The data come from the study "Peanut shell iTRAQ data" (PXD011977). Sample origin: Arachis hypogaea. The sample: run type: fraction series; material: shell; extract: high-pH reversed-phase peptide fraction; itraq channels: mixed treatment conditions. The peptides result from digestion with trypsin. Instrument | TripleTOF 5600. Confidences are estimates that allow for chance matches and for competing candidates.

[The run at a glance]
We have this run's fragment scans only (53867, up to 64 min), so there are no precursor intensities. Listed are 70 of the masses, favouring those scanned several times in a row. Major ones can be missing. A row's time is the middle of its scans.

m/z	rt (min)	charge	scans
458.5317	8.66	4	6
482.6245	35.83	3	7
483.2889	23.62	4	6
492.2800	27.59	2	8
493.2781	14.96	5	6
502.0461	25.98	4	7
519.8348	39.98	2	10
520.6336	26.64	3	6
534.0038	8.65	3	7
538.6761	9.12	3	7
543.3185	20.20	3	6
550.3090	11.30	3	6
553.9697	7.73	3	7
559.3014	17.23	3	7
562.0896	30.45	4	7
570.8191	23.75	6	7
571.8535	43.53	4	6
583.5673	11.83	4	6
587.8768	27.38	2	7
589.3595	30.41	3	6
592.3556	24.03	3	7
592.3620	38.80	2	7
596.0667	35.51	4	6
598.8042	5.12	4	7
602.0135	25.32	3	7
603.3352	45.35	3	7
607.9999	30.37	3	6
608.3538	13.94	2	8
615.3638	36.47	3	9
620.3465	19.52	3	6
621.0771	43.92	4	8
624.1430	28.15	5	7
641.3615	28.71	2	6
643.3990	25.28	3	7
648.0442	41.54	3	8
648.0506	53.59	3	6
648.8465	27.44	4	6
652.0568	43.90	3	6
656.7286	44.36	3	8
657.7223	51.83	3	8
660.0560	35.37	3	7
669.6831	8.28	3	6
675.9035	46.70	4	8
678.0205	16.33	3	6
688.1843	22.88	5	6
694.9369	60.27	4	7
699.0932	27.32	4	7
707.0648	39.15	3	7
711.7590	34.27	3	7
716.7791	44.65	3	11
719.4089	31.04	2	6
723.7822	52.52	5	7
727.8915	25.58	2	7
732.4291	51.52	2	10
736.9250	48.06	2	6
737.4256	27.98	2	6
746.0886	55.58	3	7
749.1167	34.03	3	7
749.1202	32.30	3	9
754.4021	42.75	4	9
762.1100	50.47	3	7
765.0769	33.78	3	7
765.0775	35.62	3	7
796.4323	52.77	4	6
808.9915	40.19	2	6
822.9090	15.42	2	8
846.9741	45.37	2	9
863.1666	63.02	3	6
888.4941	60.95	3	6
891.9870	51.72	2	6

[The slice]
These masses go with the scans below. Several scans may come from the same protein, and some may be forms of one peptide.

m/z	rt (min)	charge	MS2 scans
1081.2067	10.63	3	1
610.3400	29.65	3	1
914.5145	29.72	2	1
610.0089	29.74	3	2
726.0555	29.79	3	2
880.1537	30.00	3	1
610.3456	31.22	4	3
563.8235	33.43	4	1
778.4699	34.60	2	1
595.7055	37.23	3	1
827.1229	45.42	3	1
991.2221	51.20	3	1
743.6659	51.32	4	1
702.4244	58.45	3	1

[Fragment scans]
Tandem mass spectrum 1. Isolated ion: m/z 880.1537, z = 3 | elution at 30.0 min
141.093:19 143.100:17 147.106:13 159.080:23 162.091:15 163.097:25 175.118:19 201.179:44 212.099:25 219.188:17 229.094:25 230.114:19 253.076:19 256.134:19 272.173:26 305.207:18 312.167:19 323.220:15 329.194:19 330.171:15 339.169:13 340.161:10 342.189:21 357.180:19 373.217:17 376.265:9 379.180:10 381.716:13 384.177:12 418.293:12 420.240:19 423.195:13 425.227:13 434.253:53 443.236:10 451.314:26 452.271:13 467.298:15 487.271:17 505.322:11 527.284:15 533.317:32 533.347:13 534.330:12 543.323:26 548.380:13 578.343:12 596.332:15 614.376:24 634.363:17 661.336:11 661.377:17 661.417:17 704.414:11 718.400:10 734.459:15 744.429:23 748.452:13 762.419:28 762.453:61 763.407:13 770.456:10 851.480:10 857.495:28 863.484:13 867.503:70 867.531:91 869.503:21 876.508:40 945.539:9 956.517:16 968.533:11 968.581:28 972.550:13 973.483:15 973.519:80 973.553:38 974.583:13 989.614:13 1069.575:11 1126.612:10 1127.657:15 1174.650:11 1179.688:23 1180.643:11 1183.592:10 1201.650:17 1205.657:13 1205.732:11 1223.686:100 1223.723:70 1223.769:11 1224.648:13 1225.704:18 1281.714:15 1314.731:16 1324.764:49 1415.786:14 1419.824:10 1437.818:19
Top hit: (+304.21)-EVQTPNPMLTPSATPGVAGLTPR
Estimated confidence: 99%
Other contenders: none
Peak annotations:
175.118,y1
272.173,y2
373.217,y3
543.323,y5
770.456,y8
867.503,y9
1126.612,y12
1223.686,y13
1437.818,y15
434.253,b1
533.317,b2
661.377,b3
762.419,b4
973.519,b6
1205.657,y13-H2O
744.429,b4-H2O
956.517,b6-NH3
1183.592,b8-H2O
505.322,a2

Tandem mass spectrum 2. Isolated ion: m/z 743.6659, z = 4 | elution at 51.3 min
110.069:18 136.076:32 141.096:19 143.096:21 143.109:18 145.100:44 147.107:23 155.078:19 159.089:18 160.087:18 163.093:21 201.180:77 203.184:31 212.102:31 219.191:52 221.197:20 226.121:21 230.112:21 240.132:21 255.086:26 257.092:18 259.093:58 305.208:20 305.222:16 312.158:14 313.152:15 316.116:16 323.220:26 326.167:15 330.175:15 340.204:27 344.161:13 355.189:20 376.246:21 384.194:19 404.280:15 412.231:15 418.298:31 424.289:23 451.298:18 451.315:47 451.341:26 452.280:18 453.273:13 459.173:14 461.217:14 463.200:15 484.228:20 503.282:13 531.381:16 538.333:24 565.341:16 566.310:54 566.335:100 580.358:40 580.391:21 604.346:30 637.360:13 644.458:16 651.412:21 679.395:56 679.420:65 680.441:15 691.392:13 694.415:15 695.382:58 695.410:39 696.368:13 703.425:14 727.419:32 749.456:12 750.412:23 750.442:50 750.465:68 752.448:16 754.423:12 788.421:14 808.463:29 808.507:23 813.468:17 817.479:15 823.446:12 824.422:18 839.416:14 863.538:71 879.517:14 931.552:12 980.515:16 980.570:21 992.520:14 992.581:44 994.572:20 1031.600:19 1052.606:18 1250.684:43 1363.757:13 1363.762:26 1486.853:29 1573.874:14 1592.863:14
Top hit: (+304.21)-FNLALESGNIQTAVASATAIDEK(+304.21)
Estimated confidence: 99%
Other contenders: none
Peak annotations:
451.315,y1
580.358,y2
695.382,y3
808.463,y4
879.517,y5
980.570,y6
452.280,b1
566.335,b2
679.420,b3
750.442,b4
863.538,b5
992.581,b6
1250.684,b9
1363.757,b10
1592.863,b12
424.289,a1
538.333,a2
651.412,a3

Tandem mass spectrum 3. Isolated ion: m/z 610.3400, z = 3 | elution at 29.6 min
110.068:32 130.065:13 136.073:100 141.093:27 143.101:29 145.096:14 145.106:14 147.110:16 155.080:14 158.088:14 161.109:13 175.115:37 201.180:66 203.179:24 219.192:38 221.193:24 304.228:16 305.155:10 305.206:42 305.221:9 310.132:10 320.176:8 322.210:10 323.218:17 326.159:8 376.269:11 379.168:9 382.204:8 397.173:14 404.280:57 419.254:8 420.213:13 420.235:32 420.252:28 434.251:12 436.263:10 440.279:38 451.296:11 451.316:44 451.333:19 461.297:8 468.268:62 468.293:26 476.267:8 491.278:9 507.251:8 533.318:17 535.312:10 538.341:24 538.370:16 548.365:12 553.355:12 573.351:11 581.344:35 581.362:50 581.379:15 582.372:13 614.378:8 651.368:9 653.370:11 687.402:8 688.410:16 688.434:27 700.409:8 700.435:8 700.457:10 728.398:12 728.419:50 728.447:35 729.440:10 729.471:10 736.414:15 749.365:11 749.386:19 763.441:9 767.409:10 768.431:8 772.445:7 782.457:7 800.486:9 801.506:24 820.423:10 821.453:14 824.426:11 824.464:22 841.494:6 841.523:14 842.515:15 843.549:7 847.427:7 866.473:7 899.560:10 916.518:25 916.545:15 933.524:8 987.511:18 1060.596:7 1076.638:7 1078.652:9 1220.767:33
Top hit: (+304.21)-YIFIYGGGDSK(+304.21) via the M+1 peak
Estimated confidence: 99%
Other contenders: none
Peak annotations:
451.316,y1
538.341,y2
653.370,y3
767.409,y5
824.426,y6
987.511,y7
468.268,b1
581.362,b2
728.419,b3
841.523,b4
749.386,y5-H2O
440.279,a1
553.355,a2
700.435,a3
136.073,Imm-Y

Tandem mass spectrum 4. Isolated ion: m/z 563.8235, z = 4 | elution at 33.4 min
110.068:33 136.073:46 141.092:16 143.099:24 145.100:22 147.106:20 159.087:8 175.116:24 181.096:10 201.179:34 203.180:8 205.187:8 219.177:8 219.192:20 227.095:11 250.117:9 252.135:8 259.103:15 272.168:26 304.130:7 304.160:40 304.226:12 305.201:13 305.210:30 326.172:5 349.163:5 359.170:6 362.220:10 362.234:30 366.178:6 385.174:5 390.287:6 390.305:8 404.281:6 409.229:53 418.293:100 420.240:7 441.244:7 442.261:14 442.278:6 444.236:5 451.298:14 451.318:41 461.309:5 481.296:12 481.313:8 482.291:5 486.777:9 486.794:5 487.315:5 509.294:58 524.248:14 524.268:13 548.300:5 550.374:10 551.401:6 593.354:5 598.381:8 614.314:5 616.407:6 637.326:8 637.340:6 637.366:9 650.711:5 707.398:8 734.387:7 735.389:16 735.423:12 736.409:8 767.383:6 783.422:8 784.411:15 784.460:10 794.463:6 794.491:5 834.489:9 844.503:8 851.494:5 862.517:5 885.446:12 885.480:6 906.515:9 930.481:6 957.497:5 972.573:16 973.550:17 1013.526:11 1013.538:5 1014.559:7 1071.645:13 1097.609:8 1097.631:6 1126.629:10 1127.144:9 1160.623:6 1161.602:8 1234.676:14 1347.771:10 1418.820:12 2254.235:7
Top hit: (+304.21)-GFPEVALHFVK(+304.21)DER
Estimated confidence: 99%
Other contenders: none
Peak annotations:
175.116,y1
304.160,y2
851.494,y4
1097.631,y6
1234.676,y7
1347.771,y8
1418.820,y9
362.234,b1
509.294,b2
735.389,b4
481.313,a2
707.398,a4
1126.629,precursor++
305.210,whole tag

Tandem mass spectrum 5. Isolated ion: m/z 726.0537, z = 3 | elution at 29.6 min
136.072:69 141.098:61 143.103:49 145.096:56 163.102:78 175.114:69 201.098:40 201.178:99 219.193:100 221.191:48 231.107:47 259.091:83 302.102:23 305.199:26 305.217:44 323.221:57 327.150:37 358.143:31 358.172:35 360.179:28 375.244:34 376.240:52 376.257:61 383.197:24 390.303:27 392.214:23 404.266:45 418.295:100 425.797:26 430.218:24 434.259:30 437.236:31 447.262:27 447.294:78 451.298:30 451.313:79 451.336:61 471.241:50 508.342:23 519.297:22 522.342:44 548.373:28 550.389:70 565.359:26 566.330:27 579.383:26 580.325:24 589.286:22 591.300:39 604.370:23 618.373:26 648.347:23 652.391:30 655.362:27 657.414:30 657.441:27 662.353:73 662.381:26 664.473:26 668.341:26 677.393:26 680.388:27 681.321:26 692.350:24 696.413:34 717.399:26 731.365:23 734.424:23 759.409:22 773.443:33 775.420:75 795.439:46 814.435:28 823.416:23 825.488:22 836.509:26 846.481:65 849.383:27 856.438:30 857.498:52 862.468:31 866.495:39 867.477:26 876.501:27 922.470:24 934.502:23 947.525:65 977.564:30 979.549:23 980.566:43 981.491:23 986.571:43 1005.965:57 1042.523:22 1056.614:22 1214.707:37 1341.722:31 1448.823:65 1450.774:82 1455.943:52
Top hit: (+304.21)-AAPLAEENETAIATDLSR
Estimated confidence: 90%
Other contenders: none
Peak annotations:
375.244,y3
591.300,y5
662.353,y6
775.420,y7
846.481,y8
947.525,y9
376.257,b1
447.294,b2
657.414,b4
857.498,b6
986.571,b7
856.438,y16-H2O++
305.217,whole tag

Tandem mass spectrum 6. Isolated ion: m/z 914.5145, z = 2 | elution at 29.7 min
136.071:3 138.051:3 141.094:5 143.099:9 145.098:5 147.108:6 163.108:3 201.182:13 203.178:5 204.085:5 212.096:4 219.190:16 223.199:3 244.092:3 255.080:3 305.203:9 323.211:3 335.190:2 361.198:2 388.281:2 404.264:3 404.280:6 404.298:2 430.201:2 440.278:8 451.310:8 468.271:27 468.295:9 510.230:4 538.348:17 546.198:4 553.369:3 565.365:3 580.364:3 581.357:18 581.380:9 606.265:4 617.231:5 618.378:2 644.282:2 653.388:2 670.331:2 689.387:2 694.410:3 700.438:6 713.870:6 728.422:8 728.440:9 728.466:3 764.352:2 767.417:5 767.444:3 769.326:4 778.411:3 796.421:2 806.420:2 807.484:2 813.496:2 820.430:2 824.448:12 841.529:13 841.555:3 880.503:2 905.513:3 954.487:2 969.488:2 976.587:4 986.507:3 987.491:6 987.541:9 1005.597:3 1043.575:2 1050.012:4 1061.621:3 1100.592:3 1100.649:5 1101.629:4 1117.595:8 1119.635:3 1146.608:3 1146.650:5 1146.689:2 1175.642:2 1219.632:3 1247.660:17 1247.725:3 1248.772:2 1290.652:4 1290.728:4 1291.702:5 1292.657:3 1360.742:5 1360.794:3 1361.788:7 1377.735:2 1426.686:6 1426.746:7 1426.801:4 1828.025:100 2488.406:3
Top hit: (+304.21)-YIFIYGGGDSK(+304.21)
Estimated confidence: 99%
Other contenders: none
Peak annotations:
451.310,y1
538.348,y2
653.388,y3
767.417,y5
824.448,y6
987.491,y7
1100.592,y8
1247.660,y9
1360.742,y10
468.271,b1
581.357,b2
728.422,b3
841.529,b4
1175.642,b8
1290.652,b9
806.420,y6-H2O
969.488,y7-H2O
1043.575,b6-H2O
440.278,a1
553.369,a2
700.438,a3
905.513,precursor-H2O++

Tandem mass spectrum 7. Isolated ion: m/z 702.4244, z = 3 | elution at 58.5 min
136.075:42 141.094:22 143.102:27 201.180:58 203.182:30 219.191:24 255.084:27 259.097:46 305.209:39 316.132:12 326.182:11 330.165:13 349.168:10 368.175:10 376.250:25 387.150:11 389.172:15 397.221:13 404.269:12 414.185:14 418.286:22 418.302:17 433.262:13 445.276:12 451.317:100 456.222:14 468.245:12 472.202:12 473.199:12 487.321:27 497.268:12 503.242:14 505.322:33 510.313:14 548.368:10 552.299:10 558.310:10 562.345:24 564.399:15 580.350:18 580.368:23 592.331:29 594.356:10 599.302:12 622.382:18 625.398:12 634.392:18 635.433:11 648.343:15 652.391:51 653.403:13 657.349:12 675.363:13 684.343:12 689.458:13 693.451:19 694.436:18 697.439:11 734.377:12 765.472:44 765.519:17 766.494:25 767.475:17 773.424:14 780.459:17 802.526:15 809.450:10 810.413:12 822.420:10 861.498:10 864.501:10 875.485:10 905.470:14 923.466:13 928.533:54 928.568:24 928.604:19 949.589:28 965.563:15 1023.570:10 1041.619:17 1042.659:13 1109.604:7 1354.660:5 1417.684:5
Top hit: (+304.21)-LSFLYLVTGNLEK(+304.21)
Estimated confidence: 99%
Other contenders: none
Peak annotations:
451.317,y1
580.368,y2
693.451,y3
864.501,y5
965.563,y6
418.302,b1
505.322,b2
652.391,b3
765.472,b4
928.533,b5
1041.619,b6
562.345,y2-H2O
580.350,y8-H2O++
487.321,b2-H2O
634.392,b3-H2O
136.075,Imm-Y
305.209,whole tag

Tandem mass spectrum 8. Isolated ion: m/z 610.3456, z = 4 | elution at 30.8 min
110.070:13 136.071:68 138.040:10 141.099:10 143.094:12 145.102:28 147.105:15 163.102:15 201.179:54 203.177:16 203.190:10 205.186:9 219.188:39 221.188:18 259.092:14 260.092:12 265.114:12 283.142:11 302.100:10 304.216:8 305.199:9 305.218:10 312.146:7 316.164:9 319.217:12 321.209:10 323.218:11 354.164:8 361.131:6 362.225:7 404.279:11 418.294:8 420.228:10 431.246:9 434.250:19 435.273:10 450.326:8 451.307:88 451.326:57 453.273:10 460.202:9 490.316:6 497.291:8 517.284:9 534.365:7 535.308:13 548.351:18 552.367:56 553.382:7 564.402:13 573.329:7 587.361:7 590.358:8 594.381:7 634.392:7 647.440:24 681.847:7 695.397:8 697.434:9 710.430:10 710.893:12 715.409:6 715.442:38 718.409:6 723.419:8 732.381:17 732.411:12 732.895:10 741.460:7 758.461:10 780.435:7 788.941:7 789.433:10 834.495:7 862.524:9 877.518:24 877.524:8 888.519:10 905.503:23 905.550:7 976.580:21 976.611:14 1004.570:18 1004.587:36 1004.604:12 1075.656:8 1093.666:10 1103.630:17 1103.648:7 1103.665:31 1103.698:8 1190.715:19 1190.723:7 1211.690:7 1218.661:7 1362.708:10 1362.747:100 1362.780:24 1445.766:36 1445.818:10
Top hit: (+304.21)-ERPAFVVSGDTLFYTK(+304.21)
Estimated confidence: 99%
Other contenders: none
Peak annotations:
451.326,y1
552.367,y2
715.442,y3
434.250,b1
590.358,b2
758.461,b4
905.503,b5
1004.587,b6
1103.648,b7
1362.747,b10
732.381,b11++
788.941,b12++
534.365,y2-H2O
573.329,b2-NH3
1445.766,b11-H2O
780.435,b12-NH3++
877.524,a5
1075.656,a7
316.164,int. PAF

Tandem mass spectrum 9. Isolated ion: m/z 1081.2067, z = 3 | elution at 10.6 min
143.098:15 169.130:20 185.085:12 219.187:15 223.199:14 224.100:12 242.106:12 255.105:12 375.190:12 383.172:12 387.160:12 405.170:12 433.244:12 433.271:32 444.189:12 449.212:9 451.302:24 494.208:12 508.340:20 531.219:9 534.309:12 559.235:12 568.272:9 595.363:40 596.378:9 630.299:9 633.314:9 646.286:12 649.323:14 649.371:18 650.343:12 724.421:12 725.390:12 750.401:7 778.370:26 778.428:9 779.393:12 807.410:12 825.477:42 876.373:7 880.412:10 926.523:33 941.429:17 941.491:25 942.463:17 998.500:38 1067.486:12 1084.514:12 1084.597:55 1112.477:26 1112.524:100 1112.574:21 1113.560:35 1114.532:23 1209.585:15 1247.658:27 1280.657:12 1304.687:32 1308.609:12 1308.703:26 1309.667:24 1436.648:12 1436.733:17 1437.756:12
Top hit: (+304.21)-QTDEYGNPVQQGGGTTGYGTTTESGK(+304.21)
Estimated confidence: 90%
Other contenders: none
Peak annotations:
508.340,y2
595.363,y3
724.421,y4
825.477,y5
926.523,y6
1084.597,y8
1247.658,y9
1304.687,y10
433.271,b1
534.309,b2
998.500,b6
1112.524,b7
1209.585,b8
1436.733,b10
1113.560,y20-H2O++

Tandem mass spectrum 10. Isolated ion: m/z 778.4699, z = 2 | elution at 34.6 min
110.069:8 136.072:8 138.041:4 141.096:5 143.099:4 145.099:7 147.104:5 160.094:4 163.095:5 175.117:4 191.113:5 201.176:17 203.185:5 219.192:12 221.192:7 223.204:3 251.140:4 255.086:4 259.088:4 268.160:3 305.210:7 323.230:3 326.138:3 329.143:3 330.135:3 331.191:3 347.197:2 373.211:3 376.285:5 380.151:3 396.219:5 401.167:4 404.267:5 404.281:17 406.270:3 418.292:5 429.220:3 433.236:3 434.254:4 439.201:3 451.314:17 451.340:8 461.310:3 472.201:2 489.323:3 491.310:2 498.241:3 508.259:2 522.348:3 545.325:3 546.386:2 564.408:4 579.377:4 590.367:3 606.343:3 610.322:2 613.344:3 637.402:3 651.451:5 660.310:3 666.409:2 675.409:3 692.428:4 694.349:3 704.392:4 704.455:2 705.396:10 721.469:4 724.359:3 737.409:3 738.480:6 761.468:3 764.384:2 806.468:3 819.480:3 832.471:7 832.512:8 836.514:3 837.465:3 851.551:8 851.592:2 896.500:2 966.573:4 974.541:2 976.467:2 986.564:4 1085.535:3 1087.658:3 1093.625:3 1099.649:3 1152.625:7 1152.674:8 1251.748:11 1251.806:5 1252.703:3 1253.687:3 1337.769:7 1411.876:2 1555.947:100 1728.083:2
Top hit: (+304.21)-VWDISSLK(+304.21)
Estimated confidence: 99%
Other contenders: none
Peak annotations:
451.314,y1
564.408,y2
651.451,y3
738.480,y4
851.551,y5
966.573,y6
1152.674,y7
404.281,b1
590.367,b2
705.396,b3
974.541,b6-H2O
376.285,a1
1555.947,precursor

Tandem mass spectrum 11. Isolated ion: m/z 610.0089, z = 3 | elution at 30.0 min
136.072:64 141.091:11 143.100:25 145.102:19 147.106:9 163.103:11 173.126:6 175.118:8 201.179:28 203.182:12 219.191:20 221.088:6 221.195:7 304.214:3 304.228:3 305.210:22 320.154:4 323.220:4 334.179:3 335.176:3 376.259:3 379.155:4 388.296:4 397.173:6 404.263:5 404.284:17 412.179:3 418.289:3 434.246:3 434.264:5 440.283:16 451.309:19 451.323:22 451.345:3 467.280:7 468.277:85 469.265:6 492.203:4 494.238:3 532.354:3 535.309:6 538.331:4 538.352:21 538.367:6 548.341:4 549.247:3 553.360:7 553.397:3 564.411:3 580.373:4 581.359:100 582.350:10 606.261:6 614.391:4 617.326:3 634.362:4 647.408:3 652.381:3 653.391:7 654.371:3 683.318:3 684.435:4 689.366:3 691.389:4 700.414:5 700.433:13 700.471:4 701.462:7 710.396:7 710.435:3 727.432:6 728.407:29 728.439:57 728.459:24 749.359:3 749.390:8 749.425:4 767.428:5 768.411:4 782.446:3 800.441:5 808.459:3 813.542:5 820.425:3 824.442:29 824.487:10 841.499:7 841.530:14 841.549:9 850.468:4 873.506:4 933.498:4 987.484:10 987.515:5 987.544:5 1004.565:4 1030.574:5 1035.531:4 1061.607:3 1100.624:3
The same neutral mass as scan 6, in a different charge state and at about the same time. Recurring here: scan 6's b1, b2, b3, y2, y5 and y6.
Top hit: (+304.21)-YIFIYGGGDSK(+304.21)
Estimated confidence: 99%
Other contenders: none
Peak annotations:
451.323,y1
538.352,y2
710.396,y4
767.428,y5
824.442,y6
987.515,y7
468.277,b1
581.359,b2
728.439,b3
841.499,b4
1004.565,b5
1061.607,b6
1100.624,b7-H2O
440.283,a1
553.360,a2
700.433,a3
334.179,int. IYG

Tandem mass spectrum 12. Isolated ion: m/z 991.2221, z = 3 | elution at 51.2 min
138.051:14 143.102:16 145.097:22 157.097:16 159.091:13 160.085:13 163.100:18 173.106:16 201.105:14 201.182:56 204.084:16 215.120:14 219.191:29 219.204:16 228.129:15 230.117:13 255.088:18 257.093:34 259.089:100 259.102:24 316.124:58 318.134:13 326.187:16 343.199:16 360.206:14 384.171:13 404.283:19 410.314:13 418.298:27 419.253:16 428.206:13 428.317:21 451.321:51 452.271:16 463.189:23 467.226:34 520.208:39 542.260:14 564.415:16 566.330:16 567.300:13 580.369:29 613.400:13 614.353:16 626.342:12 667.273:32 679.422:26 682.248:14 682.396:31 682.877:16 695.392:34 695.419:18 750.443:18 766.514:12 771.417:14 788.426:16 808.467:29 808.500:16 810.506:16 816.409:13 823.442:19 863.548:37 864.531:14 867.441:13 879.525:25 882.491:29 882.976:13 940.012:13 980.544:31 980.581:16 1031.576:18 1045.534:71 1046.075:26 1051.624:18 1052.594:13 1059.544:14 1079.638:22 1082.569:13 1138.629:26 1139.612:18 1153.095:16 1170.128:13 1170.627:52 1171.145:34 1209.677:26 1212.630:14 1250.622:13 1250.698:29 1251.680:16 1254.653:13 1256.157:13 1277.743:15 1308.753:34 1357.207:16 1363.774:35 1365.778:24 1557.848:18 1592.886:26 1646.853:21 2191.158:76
Same neutral mass as scan 2, in a different charge state and at about the same time. The peaks in common include that scan's b9, b10, b12, y1, y2, y3, y4 and y5.
Top hit: (+304.21)-FNLALESGNIQTAVASATAIDEK(+304.21)
Estimated confidence: 99%
Other contenders: none
Peak annotations:
451.321,y1
580.369,y2
695.392,y3
808.467,y4
879.525,y5
980.544,y6
1051.624,y7
1138.629,y8
1209.677,y9
1308.753,y10
566.330,b2
679.422,b3
750.443,b4
863.548,b5
1250.698,b9
1363.774,b10
1592.886,b12
1046.075,y18-H2O++
1251.680,y22-H2O++
1646.853,b13-NH3

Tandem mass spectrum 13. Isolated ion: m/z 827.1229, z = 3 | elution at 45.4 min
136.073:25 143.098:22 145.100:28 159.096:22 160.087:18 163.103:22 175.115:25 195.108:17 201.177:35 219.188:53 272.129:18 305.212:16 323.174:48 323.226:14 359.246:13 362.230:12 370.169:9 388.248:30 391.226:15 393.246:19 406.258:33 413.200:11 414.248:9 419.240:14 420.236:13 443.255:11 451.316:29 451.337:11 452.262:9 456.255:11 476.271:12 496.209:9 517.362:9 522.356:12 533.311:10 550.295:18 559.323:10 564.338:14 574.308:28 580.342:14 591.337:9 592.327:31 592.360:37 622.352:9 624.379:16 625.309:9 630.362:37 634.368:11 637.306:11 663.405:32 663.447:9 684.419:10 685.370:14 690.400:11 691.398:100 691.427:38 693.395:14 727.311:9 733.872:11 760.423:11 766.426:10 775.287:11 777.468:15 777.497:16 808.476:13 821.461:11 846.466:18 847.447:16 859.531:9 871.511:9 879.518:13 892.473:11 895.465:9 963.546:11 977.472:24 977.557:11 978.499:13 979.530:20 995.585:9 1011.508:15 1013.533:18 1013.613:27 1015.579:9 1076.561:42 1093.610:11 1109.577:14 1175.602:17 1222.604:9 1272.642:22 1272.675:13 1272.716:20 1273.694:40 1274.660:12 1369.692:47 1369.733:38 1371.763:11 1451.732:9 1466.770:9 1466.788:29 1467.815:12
Top hit: (+304.21)-TWVPPQPPPVVMSEAAEAIR
Estimated confidence: 99%
Other contenders: none
Peak annotations:
359.246,y3
559.323,y5
630.362,y6
977.472,y9
1076.561,y10
1175.602,y11
1272.675,y12
1369.733,y13
685.370,y13++
1466.770,y14
406.258,b1
691.398,b3
995.585,b6-H2O
1093.610,b7-NH3
564.338,a2
663.405,a3
821.461,precursor-NH3+++
323.174,int. PPQ
159.096,Imm-W

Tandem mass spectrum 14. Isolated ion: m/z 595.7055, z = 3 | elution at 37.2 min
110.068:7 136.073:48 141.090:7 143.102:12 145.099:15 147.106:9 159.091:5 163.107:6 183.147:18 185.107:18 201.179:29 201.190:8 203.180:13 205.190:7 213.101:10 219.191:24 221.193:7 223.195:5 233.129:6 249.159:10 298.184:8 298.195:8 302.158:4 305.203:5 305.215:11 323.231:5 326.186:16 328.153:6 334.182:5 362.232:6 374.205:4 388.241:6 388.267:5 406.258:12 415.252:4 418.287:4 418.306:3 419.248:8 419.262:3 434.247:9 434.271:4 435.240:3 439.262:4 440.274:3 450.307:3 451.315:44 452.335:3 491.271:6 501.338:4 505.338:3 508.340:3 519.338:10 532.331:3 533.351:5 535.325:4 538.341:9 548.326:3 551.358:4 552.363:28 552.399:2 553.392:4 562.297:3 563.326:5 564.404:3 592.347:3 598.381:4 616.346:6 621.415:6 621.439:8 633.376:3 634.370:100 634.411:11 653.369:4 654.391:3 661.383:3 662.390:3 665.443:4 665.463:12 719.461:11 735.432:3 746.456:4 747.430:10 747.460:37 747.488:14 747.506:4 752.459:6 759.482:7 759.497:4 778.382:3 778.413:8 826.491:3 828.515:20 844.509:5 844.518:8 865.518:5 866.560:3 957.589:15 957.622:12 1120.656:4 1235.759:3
Top hit: (+304.21)-TLDIPIYITK(+304.21)
Estimated confidence: 99%
Other contenders: none
Peak annotations:
451.315,y1
552.363,y2
665.443,y3
828.515,y4
406.258,b1
519.338,b2
634.370,b3
747.460,b4
844.509,b5
957.589,b6
1120.656,b7
501.338,b2-H2O
826.491,b5-H2O
719.461,a4
374.205,int. PIY
136.073,Imm-Y

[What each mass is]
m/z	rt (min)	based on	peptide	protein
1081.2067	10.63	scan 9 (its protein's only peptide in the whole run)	(+304.21)-QTDEYGNPVQQGGGTTGYGTTTESGK(+304.21)	Dehydrin (A0A445D2R2) (rests on one peptide)
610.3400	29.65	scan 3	(+304.21)-YIFIYGGGDSK(+304.21) via the M+1 peak	Protein SIEVE ELEMENT OCCLUSION B (A0A444XQB3)
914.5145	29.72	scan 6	(+304.21)-YIFIYGGGDSK(+304.21)	Protein SIEVE ELEMENT OCCLUSION B (A0A444XQB3)
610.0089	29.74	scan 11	(+304.21)-YIFIYGGGDSK(+304.21)	Protein SIEVE ELEMENT OCCLUSION B (A0A444XQB3)
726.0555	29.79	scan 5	(+304.21)-AAPLAEENETAIATDLSR	Cell division cycle 5-like protein (A0A445AID6)
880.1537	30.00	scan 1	(+304.21)-EVQTPNPMLTPSATPGVAGLTPR	Cell division cycle 5-like protein (A0A445AID6)
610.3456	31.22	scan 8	(+304.21)-ERPAFVVSGDTLFYTK(+304.21)	Coatomer subunit alpha (A0A445BGN3)
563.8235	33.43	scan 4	(+304.21)-GFPEVALHFVK(+304.21)DER	Coatomer subunit alpha (A0A445BGN3)
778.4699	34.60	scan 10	(+304.21)-VWDISSLK(+304.21)	Coatomer subunit alpha (A0A445BGN3)
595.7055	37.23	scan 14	(+304.21)-TLDIPIYITK(+304.21)	Coatomer subunit alpha (A0A445BGN3)
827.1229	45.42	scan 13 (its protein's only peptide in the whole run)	(+304.21)-TWVPPQPPPVVMSEAAEAIR	Peroxisomal membrane protein PEX14 (A0A444XCK2) (rests on one peptide)
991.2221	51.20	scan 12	(+304.21)-FNLALESGNIQTAVASATAIDEK(+304.21)	Coatomer subunit alpha (A0A445BGN3)
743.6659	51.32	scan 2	(+304.21)-FNLALESGNIQTAVASATAIDEK(+304.21)	Coatomer subunit alpha (A0A445BGN3)
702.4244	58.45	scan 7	(+304.21)-LSFLYLVTGNLEK(+304.21)	Coatomer subunit alpha (A0A445BGN3)

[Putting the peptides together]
- Scans 1 and 5: 2 peptides of Cell division cycle 5-like protein (Ahy_B02g060369, A0A445AID6). These scans cover residues 403-425 and 840-857 of its 969 residues.
- Scans 2, 4, 7, 8, 10, 12 and 14: 6 peptides of Coatomer subunit alpha (Ahy_A09g042704, A0A445BGN3). These scans cover residues 161-168, 321-336, 564-573, 634-647, 650-672 and 704-716 of its 1217 residues.